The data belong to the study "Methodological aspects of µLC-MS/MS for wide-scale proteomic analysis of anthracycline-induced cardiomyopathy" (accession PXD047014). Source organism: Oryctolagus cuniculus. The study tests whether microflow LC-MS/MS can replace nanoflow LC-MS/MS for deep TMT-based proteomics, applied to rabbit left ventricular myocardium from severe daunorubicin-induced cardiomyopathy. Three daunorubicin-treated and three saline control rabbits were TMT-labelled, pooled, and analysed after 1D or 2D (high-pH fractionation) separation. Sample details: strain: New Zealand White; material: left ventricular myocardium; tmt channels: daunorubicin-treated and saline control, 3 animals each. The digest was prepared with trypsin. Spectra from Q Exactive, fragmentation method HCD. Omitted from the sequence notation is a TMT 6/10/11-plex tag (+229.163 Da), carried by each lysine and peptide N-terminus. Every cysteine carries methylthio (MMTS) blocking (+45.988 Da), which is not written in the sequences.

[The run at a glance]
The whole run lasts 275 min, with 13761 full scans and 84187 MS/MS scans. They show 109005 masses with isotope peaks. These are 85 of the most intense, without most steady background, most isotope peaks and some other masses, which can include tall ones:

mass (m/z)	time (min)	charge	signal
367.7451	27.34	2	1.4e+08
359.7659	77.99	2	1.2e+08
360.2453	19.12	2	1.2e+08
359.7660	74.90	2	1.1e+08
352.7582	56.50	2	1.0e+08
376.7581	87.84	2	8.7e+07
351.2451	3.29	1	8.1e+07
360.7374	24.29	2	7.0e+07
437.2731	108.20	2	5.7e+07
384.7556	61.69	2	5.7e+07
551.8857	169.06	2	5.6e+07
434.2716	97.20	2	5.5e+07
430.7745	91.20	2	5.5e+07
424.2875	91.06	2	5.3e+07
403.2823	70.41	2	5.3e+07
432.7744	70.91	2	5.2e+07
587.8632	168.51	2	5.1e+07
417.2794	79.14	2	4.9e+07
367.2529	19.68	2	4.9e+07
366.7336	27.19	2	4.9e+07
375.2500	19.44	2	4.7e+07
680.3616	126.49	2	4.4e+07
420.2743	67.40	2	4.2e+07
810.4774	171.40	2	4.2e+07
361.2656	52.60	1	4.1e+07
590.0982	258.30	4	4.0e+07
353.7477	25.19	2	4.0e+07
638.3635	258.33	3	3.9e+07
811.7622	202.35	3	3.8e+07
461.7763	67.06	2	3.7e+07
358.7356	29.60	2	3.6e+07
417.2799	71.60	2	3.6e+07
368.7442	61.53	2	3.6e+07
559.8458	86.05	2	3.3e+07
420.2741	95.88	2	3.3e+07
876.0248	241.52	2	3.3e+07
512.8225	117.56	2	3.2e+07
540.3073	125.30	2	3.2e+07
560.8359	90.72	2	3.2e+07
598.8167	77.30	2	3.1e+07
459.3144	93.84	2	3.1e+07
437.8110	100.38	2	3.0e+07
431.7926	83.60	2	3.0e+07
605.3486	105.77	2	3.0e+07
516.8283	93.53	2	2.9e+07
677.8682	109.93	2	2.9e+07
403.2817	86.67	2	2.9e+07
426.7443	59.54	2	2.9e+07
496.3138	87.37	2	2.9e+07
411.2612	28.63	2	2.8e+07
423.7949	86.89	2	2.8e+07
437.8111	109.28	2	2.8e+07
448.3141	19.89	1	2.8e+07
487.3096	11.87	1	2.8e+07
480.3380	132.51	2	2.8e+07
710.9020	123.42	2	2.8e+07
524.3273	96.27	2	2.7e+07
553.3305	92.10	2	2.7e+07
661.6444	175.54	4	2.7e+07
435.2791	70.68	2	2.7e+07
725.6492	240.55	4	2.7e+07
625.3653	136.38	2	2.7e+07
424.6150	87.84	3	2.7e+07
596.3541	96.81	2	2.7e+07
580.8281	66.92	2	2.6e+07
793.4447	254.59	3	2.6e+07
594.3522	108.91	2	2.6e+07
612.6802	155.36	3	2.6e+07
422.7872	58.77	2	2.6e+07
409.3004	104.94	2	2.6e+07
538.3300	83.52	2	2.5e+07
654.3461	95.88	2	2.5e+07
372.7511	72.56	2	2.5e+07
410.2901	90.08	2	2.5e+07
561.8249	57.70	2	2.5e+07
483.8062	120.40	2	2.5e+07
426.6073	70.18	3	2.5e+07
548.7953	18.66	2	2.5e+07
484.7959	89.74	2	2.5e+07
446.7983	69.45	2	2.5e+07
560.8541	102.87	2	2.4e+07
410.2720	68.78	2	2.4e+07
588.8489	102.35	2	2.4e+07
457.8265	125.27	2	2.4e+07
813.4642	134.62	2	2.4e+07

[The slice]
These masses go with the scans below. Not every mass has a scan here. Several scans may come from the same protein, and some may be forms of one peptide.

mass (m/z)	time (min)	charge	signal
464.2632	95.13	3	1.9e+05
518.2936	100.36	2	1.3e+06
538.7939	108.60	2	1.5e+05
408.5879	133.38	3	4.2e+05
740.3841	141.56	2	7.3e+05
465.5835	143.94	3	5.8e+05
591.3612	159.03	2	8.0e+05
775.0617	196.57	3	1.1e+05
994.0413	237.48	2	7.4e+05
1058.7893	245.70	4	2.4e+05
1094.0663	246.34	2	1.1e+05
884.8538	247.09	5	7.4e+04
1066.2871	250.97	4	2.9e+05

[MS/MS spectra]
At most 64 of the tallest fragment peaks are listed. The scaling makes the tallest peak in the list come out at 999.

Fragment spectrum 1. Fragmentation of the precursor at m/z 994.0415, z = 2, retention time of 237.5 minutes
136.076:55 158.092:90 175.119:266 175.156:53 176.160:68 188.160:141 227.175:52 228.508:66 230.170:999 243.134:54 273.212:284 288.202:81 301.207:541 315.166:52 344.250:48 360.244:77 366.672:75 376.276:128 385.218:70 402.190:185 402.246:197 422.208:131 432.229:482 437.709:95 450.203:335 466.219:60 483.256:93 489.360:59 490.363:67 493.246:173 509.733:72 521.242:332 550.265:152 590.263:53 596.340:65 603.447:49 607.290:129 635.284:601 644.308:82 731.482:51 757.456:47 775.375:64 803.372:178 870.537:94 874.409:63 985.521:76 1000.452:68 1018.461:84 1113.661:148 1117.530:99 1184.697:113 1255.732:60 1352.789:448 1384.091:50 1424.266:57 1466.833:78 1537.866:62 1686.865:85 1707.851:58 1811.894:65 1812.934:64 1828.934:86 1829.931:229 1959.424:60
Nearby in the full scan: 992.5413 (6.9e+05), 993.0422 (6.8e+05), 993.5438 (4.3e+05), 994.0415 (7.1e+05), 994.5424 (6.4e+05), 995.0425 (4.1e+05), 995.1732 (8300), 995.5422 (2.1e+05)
Ranked matches:
  ACANPAAGSVILLENLR (confidence 0.99)
Source protein: Phosphoglycerate kinase (LOC100348124, G1T7Z6)
Ions assigned:
* 158.092 = y1-NH3
* 175.119 = y1
* 227.175 = int IL
* 230.170 = cleaved tag
* 243.134 = int LE
* 273.212 = a1
* 288.202 = y2
* 301.207 = b1
* 315.166 = int AGSV
* 385.218 = y3-NH3
* 402.246 = y3
* 422.208 = a2
* 450.203 = b2
* 483.256 = int PAAGSV
* 493.246 = a3
* 521.242 = b3
* 607.290 = a4
* 635.284 = b4
* 757.456 = y6
* 775.375 = a6
* 803.372 = b6
* 870.537 = y7
* 874.409 = b7
* 985.521 = precursor-NH3^2
* 1000.452 = b9-H2O
* 1018.461 = b9
* 1113.661 = y10
* 1117.530 = b10
* 1184.697 = y11
* 1255.732 = y12
* 1352.789 = y13
* 1466.833 = y14
* 1537.866 = y15
* 1686.865 = y16

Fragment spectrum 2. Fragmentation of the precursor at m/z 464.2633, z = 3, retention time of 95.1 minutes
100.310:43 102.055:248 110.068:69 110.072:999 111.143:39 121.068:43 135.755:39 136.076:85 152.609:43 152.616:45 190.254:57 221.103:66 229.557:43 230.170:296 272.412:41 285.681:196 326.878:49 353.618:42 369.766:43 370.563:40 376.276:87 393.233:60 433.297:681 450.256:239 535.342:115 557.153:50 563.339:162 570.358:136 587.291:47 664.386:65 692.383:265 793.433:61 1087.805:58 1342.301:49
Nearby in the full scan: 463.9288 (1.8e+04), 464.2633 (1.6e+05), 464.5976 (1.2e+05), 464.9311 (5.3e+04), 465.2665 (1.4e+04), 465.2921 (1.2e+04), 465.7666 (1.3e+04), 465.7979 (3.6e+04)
Ranked matches:
  YGIEEHGK (confidence 0.99)
Source protein: Gap junction alpha-1 protein (GJA1, Q6TYA7)
Ions assigned:
* 102.055 = immonium E
* 110.072 = immonium H
* 136.076 = immonium Y
* 230.170 = cleaved tag
* 285.681 = y3^2
* 376.276 = y1
* 393.233 = b1
* 433.297 = y2
* 450.256 = b2
* 535.342 = a3
* 563.339 = b3
* 570.358 = y3
* 664.386 = a4
* 692.383 = b4

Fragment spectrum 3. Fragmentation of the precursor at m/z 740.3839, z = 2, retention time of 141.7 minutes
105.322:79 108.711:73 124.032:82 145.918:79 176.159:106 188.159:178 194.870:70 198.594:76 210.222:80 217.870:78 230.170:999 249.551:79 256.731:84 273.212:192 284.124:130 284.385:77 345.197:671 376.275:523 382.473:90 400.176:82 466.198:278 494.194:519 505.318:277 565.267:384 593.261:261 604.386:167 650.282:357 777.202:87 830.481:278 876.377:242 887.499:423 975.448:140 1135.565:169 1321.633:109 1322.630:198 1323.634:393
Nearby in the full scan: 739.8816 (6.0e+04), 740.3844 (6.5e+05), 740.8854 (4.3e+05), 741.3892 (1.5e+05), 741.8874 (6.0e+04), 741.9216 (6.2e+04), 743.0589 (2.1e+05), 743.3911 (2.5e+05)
Ranked matches:
  DCVGPEVEK (confidence 0.99)
Source protein: Phosphoglycerate kinase (LOC100348124, G1T7Z6)
Ions assigned:
* 230.170 = cleaved tag
* 284.124 = int GPE
* 345.197 = b1
* 376.275 = y1
* 466.198 = a2
* 494.194 = b2
* 505.318 = y2
* 565.267 = a3
* 593.261 = b3
* 604.386 = y3
* 650.282 = b4
* 830.481 = y5
* 876.377 = b6
* 887.499 = y6
* 975.448 = b7
* 1135.565 = y8

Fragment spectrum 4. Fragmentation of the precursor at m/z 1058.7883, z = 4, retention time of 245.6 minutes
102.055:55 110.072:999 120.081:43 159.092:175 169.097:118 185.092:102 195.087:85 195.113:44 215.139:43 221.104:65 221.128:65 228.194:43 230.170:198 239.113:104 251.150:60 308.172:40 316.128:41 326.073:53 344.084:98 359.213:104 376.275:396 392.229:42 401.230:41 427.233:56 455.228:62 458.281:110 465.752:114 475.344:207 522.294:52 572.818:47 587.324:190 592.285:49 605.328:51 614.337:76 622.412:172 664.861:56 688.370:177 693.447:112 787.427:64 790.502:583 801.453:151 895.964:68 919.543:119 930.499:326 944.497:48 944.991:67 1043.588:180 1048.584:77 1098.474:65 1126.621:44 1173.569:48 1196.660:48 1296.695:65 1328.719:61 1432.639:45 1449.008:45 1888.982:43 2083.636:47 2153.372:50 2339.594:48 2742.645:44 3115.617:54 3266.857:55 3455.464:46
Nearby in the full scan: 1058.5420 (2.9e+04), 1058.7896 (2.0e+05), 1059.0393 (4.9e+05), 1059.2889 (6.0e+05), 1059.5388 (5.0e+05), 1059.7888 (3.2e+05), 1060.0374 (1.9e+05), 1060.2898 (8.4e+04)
Ranked matches:
  EVETIELTTTNLEWLHGCPPPYHTFEEPAFVK (confidence 0.99)
Source protein: Cytochrome c oxidase subunit 1 (MT-CO1, O79429)
Ions assigned:
* 102.055 = immonium E
* 110.072 = immonium H
* 120.081 = immonium F
* 159.092 = immonium W
* 169.097 = int PA
* 195.087 = int HG
* 195.113 = int PP
* 215.139 = int TI
* 221.104 = int HT-H2O
* 230.170 = cleaved tag
* 239.113 = int HT
* 251.150 = int LH
* 308.172 = int LHG
* 316.128 = int EW
* 344.084 = int HGC
* 359.213 = b1
* 376.275 = y1
* 455.228 = int PPPY
* 458.281 = b2
* 475.344 = y2
* 587.324 = b3
* 592.285 = int PPPYH
* 622.412 = y3
* 688.370 = b4
* 693.447 = y4
* 790.502 = y5
* 801.453 = b5
* 895.964 = y13^2
* 919.543 = y6
* 930.499 = b6
* 944.497 = y14^2
* 944.991 = y14^2 13C
* 1043.588 = b7
* 1048.584 = y7
* 1126.621 = b8-H2O
* 1296.695 = y9
* 1328.719 = b10-H2O
* 1888.982 = b14

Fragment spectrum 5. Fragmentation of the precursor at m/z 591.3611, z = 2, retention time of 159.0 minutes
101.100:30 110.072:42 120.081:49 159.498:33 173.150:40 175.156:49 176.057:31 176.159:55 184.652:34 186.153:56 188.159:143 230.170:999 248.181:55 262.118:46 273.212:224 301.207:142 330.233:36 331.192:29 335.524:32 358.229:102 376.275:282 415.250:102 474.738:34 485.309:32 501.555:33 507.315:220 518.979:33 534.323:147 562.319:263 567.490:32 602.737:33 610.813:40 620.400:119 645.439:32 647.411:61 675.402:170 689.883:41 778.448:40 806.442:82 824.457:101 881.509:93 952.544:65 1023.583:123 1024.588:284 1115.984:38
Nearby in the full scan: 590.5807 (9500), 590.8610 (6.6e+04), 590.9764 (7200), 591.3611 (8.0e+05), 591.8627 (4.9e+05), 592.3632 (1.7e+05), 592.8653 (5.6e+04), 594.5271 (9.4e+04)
Ranked matches:
  AGGFLMK (confidence 0.99)
Source protein: Phosphoglycerate kinase (LOC100348124, G1T7Z6)
Ions assigned:
* 120.081 = immonium F
* 230.170 = cleaved tag
* 262.118 = int GGF
* 273.212 = a1
* 301.207 = b1
* 330.233 = a2
* 358.229 = b2
* 376.275 = y1
* 415.250 = b3
* 507.315 = y2
* 534.323 = a4
* 562.319 = b4
* 620.400 = y3
* 647.411 = a5
* 675.402 = b5
* 778.448 = a6
* 806.442 = b6
* 881.509 = y6

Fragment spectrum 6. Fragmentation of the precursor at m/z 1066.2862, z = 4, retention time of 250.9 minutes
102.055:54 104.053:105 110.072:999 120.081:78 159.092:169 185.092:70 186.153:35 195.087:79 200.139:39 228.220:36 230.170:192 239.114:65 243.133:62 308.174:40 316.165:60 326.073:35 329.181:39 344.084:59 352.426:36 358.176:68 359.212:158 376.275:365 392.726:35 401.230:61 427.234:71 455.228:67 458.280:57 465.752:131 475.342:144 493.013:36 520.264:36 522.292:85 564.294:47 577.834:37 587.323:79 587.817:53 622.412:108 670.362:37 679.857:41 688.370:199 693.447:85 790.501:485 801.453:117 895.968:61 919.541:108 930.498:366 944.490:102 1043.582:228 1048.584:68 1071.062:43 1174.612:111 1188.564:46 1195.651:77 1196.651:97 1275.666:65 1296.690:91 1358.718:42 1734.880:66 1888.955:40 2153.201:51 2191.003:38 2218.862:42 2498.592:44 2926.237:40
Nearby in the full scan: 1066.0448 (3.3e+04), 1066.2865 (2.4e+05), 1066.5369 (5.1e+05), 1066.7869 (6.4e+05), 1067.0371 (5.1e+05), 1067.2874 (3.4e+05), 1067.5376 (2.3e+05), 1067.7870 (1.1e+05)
Ranked matches:
  EVETIELMTTNLEWLHGCPPPYHTFEEPAFVK (confidence 0.99)
Source protein: a variant or close relative of Cytochrome c oxidase subunit 1 (MT-CO1, O79429)
Ions assigned:
* 102.055 = immonium E
* 104.053 = immonium M
* 110.072 = immonium H
* 120.081 = immonium F
* 159.092 = immonium W
* 195.087 = int HG
* 230.170 = cleaved tag
* 239.114 = int HT
* 243.133 = int IE
* 316.165 = int PAF
* 329.181 = int TNL
* 344.084 = int HGC
* 358.176 = int PPY
* 359.212 = b1
* 376.275 = y1
* 455.228 = int PPPY
* 458.280 = b2
* 475.342 = y2
* 587.323 = b3
* 622.412 = y3
* 670.362 = b4-H2O
* 688.370 = b4
* 693.447 = y4
* 790.501 = y5
* 801.453 = b5
* 895.968 = y13^2
* 919.541 = y6
* 930.498 = b6
* 944.490 = y14^2
* 1043.582 = b7
* 1048.584 = y7
* 1174.612 = b8
* 1195.651 = y8
* 1196.651 = y8 13C
* 1275.666 = b9
* 1296.690 = y9

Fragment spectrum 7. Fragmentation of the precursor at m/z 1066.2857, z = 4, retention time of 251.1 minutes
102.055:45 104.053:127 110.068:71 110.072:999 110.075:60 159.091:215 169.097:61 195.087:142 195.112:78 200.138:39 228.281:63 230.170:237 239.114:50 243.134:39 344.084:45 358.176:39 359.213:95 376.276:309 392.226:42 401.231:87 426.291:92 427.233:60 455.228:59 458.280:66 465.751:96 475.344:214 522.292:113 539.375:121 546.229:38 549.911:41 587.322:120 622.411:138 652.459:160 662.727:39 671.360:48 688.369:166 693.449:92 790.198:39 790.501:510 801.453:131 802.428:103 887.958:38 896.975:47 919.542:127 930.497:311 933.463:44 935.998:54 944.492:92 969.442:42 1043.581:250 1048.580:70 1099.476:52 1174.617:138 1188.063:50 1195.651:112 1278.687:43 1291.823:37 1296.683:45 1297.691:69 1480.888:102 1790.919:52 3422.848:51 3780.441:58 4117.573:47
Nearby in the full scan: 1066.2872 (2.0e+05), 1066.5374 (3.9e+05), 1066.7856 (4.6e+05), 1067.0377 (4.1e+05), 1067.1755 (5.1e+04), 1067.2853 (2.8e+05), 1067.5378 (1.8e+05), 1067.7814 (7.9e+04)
The same precursor as scan 6 and at about the same time. Shared peaks include that scan's y2, y3, y4, y5, y6, y7, y8 and y14^2.
Ranked matches:
  EVETIELMTTNLEWLHGCPPPYHTFEEPAFVK (confidence 0.99)
Source protein: a variant or close relative of Cytochrome c oxidase subunit 1 (MT-CO1, O79429)
Ions assigned:
* 102.055 = immonium E
* 104.053 = immonium M
* 110.072 = immonium H
* 159.091 = immonium W
* 169.097 = int PA
* 195.087 = int HG
* 195.112 = int PP
* 230.170 = cleaved tag
* 239.114 = int HT
* 243.134 = int IE
* 344.084 = int HGC
* 358.176 = int PPY
* 359.213 = b1
* 376.276 = y1
* 455.228 = int PPPY
* 458.280 = b2
* 475.344 = y2
* 587.322 = b3
* 622.411 = y3
* 688.369 = b4
* 693.449 = y4
* 790.501 = y5
* 801.453 = b5
* 919.542 = y6
* 930.497 = b6
* 944.492 = y14^2
* 1043.581 = b7
* 1048.580 = y7
* 1174.617 = b8
* 1188.063 = b18^2
* 1195.651 = y8
* 1278.687 = y9-H2O
* 1790.919 = y13

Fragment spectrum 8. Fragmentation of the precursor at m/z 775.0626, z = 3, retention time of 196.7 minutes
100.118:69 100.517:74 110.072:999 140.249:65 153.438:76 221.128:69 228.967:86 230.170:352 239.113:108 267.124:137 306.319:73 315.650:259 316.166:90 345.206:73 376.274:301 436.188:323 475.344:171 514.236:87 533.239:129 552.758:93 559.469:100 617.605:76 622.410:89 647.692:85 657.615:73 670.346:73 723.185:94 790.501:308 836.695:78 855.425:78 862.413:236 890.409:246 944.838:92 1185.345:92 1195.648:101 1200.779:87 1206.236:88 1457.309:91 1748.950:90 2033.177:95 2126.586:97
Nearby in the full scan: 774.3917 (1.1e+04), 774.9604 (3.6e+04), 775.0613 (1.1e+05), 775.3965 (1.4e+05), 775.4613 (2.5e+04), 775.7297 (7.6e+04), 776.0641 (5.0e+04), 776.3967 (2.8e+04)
Against scan 4, this peptide measures about 1908.96 Da lighter. Recurring here: scan 4's y1, y2, y3 and y5.
Ranked matches:
  GCPPPYHTFEEPAFVK (confidence 0.99)
Source protein: Cytochrome c oxidase subunit 1 (MT-CO1, O79429)
Ions assigned:
* 110.072 = immonium H
* 230.170 = cleaved tag
* 239.113 = int HT
* 316.166 = int PAF
* 376.274 = y1
* 436.188 = b2
* 475.344 = y2
* 514.236 = b7^2
* 533.239 = b3
* 622.410 = y3
* 790.501 = y5
* 862.413 = a6
* 890.409 = b6
* 1195.648 = y8

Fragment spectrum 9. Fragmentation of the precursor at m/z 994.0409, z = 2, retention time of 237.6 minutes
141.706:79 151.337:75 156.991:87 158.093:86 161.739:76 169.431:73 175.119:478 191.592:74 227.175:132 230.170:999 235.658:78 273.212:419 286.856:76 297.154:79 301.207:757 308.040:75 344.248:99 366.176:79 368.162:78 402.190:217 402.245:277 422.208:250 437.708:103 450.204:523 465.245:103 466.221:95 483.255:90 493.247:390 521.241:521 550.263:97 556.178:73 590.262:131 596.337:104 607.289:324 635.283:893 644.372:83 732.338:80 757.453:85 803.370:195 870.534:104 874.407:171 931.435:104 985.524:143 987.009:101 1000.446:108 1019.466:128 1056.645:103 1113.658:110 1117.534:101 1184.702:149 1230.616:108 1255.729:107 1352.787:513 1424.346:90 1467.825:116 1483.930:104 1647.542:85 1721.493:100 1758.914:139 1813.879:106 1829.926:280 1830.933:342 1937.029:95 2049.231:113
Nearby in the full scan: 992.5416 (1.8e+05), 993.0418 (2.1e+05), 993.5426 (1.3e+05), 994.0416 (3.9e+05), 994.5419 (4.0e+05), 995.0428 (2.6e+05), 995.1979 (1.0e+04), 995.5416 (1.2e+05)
The same precursor as scan 1 and at about the same time. Recurring here: that scan's y1, y3, y6, y7, y10, y11, y12 and y13.
Ranked matches:
  ACANPAAGSVILLENLR (confidence 0.99)
Source protein: Phosphoglycerate kinase (LOC100348124, G1T7Z6)
Ions assigned:
* 158.093 = y1-NH3
* 175.119 = y1
* 227.175 = int IL
* 230.170 = cleaved tag
* 273.212 = a1
* 297.154 = int PAAG
* 301.207 = b1
* 402.245 = y3
* 422.208 = a2
* 450.204 = b2
* 483.255 = int PAAGSV
* 493.247 = a3
* 521.241 = b3
* 607.289 = a4
* 635.283 = b4
* 644.372 = y5
* 732.338 = b5
* 757.453 = y6
* 803.370 = b6
* 870.534 = y7
* 874.407 = b7
* 931.435 = b8
* 985.524 = precursor-NH3^2
* 1000.446 = b9-H2O
* 1056.645 = y9
* 1113.658 = y10
* 1117.534 = b10
* 1184.702 = y11
* 1230.616 = b11
* 1255.729 = y12
* 1352.787 = y13

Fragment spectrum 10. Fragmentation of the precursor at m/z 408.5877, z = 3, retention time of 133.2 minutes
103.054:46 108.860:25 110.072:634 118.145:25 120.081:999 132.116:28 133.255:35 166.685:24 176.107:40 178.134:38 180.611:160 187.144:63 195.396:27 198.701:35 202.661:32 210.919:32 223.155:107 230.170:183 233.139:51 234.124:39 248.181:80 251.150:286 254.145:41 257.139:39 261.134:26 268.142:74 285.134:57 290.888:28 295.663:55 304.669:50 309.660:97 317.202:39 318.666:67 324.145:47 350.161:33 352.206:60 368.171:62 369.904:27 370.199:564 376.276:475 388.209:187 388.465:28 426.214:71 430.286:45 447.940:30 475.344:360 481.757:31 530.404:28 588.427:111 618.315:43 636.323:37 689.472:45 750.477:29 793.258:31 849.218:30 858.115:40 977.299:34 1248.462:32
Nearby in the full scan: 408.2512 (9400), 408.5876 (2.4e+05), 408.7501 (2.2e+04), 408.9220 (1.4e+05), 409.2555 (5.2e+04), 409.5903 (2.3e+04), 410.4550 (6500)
Ranked matches:
  SMSTVLK (confidence 0.30)
  SMSTVIK (confidence 0.30)
Leucine and isoleucine cannot be told apart here.
Source protein: Calcium-transporting ATPase (ATP2B2, A0A5F9CTD5), if the peptide is right
Ions assigned (top candidate):
* 230.170 = cleaved tag
* 317.202 = b1
* 376.276 = y1
* 588.427 = y3
* 618.315 = b4-H2O
* 636.323 = b4
* 689.472 = y4

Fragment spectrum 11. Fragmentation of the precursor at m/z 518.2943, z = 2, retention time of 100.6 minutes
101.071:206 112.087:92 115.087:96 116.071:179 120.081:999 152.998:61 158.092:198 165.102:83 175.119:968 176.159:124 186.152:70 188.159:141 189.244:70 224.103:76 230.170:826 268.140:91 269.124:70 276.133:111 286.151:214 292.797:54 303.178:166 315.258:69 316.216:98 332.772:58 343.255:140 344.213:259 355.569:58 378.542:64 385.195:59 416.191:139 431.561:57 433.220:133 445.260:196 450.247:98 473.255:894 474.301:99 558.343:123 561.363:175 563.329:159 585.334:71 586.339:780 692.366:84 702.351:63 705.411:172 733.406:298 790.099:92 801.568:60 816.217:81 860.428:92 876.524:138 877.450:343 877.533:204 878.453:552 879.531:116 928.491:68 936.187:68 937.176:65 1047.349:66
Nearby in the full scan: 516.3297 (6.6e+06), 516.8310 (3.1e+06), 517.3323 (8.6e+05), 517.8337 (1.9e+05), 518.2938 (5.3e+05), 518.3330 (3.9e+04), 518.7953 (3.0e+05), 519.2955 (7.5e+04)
Ranked matches:
  ADGLFQR (confidence 0.30)
Source protein: Uncharacterized protein (LOC100346308, G1U1Q7), if the peptide is right
Ions assigned:
* 101.071 = immonium Q
* 112.087 = immonium R-NH3
* 120.081 = immonium F
* 158.092 = y1-NH3
* 175.119 = y1
* 230.170 = cleaved tag
* 276.133 = int FQ
* 286.151 = y2-NH3
* 303.178 = y2
* 433.220 = y3-NH3
* 445.260 = a3
* 450.247 = y3
* 473.255 = b3
* 558.343 = a4
* 563.329 = y4
* 586.339 = b4
* 705.411 = a5
* 733.406 = b5

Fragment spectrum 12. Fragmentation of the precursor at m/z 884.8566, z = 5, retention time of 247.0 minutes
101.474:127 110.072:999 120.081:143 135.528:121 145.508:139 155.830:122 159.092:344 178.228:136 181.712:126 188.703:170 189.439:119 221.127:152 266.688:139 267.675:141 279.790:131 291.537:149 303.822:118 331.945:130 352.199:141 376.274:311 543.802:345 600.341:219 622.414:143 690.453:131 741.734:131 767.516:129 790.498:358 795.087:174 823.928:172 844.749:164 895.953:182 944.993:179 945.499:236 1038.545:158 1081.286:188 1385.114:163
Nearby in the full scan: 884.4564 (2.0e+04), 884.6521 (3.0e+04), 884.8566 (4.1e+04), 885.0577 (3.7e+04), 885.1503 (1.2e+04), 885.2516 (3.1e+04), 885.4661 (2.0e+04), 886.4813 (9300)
Ranked matches:
  REVETIELMTTNLEWLHGCPPPYHTFEEPAFVK selected as M+2 (confidence 0.90)
Source protein: a variant or close relative of Cytochrome c oxidase subunit 1 (MT-CO1, O79429)
Ions assigned:
* 110.072 = immonium H
* 120.081 = immonium F
* 159.092 = immonium W
* 376.274 = y1
* 543.802 = b7^2
* 600.341 = b8^2
* 622.414 = y3
* 790.498 = y5
* 823.928 = b12^2
* 895.953 = y13^2
* 944.993 = b14^2
* 945.499 = b14^2 13C

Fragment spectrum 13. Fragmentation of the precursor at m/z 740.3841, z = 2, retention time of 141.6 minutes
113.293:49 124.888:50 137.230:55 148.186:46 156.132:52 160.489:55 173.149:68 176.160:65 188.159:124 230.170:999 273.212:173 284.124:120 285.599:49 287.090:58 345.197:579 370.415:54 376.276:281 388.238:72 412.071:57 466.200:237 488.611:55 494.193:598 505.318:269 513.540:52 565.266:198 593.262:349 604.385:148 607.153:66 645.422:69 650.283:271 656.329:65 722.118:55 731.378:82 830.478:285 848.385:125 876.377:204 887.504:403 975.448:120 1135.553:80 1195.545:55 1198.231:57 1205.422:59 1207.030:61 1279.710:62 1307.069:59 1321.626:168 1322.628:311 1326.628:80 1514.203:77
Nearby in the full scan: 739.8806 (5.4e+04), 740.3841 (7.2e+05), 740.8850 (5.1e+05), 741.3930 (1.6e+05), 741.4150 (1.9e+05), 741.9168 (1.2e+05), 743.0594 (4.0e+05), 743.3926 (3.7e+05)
Same precursor as scan 3 and at about the same time. Shared peaks include scan 3's b4, b6, b7, y1, y2, y3, y5 and y6.
Ranked matches:
  DCVGPEVEK (confidence 0.99)
Source protein: Phosphoglycerate kinase (LOC100348124, G1T7Z6)
Ions assigned:
* 230.170 = cleaved tag
* 284.124 = int GPE
* 345.197 = b1
* 376.276 = y1
* 466.200 = a2
* 494.193 = b2
* 505.318 = y2
* 565.266 = a3
* 593.262 = b3
* 604.385 = y3
* 650.283 = b4
* 731.378 = precursor-H2O^2
* 830.478 = y5
* 848.385 = a6
* 876.377 = b6
* 887.504 = y6
* 975.448 = b7

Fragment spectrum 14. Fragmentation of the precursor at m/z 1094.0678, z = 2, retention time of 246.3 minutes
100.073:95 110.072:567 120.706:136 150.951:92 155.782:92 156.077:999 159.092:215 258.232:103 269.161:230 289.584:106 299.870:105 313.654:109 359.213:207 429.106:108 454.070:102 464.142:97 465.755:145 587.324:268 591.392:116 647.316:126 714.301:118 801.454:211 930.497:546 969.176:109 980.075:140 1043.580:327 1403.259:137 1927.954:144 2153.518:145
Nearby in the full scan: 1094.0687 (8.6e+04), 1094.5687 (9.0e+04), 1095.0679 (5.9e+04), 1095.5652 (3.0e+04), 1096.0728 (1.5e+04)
Against scan 7, this peptide measures about 2074.99 Da lighter. Recurring here: that scan's b1, b3, b5, b6 and b7.
Ranked matches:
  EVETIELMTTNLEWLH (confidence 0.90)
Source protein: a variant or close relative of Cytochrome c oxidase subunit 1 (MT-CO1, O79429)
Ions assigned:
* 110.072 = immonium H
* 156.077 = y1
* 159.092 = immonium W
* 269.161 = y2
* 359.213 = b1
* 587.324 = b3
* 801.454 = b5
* 930.497 = b6
* 1043.580 = b7

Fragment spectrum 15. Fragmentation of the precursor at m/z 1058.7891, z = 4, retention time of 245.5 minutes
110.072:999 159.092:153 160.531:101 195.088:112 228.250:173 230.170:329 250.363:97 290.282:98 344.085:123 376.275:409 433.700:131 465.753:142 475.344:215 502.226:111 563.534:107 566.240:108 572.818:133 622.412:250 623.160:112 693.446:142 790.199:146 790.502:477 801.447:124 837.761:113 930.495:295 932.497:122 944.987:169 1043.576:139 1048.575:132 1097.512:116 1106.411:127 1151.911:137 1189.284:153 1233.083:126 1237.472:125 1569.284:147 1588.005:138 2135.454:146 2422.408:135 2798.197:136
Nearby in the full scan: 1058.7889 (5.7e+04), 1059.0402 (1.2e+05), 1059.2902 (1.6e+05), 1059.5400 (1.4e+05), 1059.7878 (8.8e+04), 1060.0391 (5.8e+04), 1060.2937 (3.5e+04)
Same precursor as scan 4 and at about the same time. The peaks in common include scan 4's b6, b7, y1, y2, y3, y4, y5 and y7.
Ranked matches:
  EVETIELTTTNLEWLHGCPPPYHTFEEPAFVK (confidence 0.90)
Source protein: Cytochrome c oxidase subunit 1 (MT-CO1, O79429)
Ions assigned:
* 110.072 = immonium H
* 159.092 = immonium W
* 195.088 = int HG
* 230.170 = cleaved tag
* 344.085 = int HGC
* 376.275 = y1
* 475.344 = y2
* 622.412 = y3
* 693.446 = y4
* 790.502 = y5
* 801.447 = b5
* 930.495 = b6
* 1043.576 = b7
* 1048.575 = y7

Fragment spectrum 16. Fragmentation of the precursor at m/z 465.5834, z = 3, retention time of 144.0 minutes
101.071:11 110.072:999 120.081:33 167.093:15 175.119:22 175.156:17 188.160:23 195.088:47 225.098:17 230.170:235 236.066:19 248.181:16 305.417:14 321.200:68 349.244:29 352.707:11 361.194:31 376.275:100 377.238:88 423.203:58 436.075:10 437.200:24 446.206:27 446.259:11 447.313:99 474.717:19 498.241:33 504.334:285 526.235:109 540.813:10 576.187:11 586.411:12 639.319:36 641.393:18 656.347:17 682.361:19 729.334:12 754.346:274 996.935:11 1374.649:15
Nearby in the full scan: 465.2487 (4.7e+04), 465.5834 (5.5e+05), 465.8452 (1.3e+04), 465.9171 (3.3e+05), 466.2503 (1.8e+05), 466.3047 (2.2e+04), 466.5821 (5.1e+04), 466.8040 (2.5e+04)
Ranked matches:
  FCLDHGAK (confidence 0.99)
Source protein: Phosphoglycerate kinase (LOC100348124, G1T7Z6)
Ions assigned:
* 110.072 = immonium H
* 120.081 = immonium F
* 167.093 = int HG-CO
* 195.088 = int HG
* 230.170 = cleaved tag
* 321.200 = y4^2
* 349.244 = a1
* 376.275 = y1
* 377.238 = b1
* 437.200 = b5-H2O^2
* 446.206 = b5^2
* 447.313 = y2
* 474.717 = b6^2
* 498.241 = a2
* 504.334 = y3
* 526.235 = b2
* 639.319 = b3
* 641.393 = y4
* 754.346 = b4

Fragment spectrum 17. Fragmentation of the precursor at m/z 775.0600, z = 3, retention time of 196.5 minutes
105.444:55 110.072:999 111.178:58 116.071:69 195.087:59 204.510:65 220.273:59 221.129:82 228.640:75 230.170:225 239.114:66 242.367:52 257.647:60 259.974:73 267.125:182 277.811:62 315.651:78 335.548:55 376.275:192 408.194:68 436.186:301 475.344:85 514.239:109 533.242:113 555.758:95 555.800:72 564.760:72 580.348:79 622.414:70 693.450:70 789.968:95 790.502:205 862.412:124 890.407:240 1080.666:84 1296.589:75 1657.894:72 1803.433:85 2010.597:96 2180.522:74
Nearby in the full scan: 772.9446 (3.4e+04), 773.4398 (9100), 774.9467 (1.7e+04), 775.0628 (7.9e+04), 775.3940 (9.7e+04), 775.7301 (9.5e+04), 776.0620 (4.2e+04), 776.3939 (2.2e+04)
The same precursor as scan 8 and at about the same time. Shared peaks include that scan's b2, b3, b6, b7^2, y1, y2, y3 and y5.
Ranked matches:
  GCPPPYHTFEEPAFVK (confidence 0.99)
Source protein: Cytochrome c oxidase subunit 1 (MT-CO1, O79429)
Ions assigned:
* 110.072 = immonium H
* 230.170 = cleaved tag
* 239.114 = int HT
* 376.275 = y1
* 408.194 = a2
* 436.186 = b2
* 475.344 = y2
* 514.239 = b7^2
* 533.242 = b3
* 555.758 = b8-H2O^2
* 564.760 = b8^2
* 622.414 = y3
* 693.450 = y4
* 790.502 = y5
* 862.412 = a6
* 890.407 = b6

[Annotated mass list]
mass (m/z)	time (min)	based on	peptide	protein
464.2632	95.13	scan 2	YGIEEHGK	GJA1
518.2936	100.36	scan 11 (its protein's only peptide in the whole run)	ADGLFQR (only a guess)	Uncharacterized protein (G1U1Q7), if the peptide is right (rests on one peptide)
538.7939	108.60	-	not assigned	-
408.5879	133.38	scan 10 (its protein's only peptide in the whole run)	SMSTVLK (only a guess)	ATP2B2, if the peptide is right (rests on one peptide)
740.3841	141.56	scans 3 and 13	DCVGPEVEK	Phosphoglycerate kinase (G1T7Z6)
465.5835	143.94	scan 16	FCLDHGAK	Phosphoglycerate kinase (G1T7Z6)
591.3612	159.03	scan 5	AGGFLMK	Phosphoglycerate kinase (G1T7Z6)
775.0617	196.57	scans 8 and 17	GCPPPYHTFEEPAFVK	MT-CO1
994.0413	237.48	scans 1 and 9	ACANPAAGSVILLENLR	Phosphoglycerate kinase (G1T7Z6)
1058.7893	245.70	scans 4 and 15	EVETIELTTTNLEWLHGCPPPYHTFEEPAFVK	MT-CO1
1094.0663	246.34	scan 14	EVETIELMTTNLEWLH	a variant or close relative of MT-CO1
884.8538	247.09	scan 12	REVETIELMTTNLEWLHGCPPPYHTFEEPAFVK selected as M+2	a variant or close relative of MT-CO1
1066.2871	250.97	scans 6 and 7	EVETIELMTTNLEWLHGCPPPYHTFEEPAFVK	a variant or close relative of MT-CO1

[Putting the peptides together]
- Scans 1, 3, 5, 9, 13 and 16: 4 peptides of Phosphoglycerate kinase (LOC100348124, G1T7Z6). These scans cover residues 49-56, 98-123 and 185-191 of its 417 residues.
- Scans 4, 6, 7, 8, 12, 14, 15 and 17: 5 peptides of Cytochrome c oxidase subunit 1 (MT-CO1, O79429) or of its close relatives.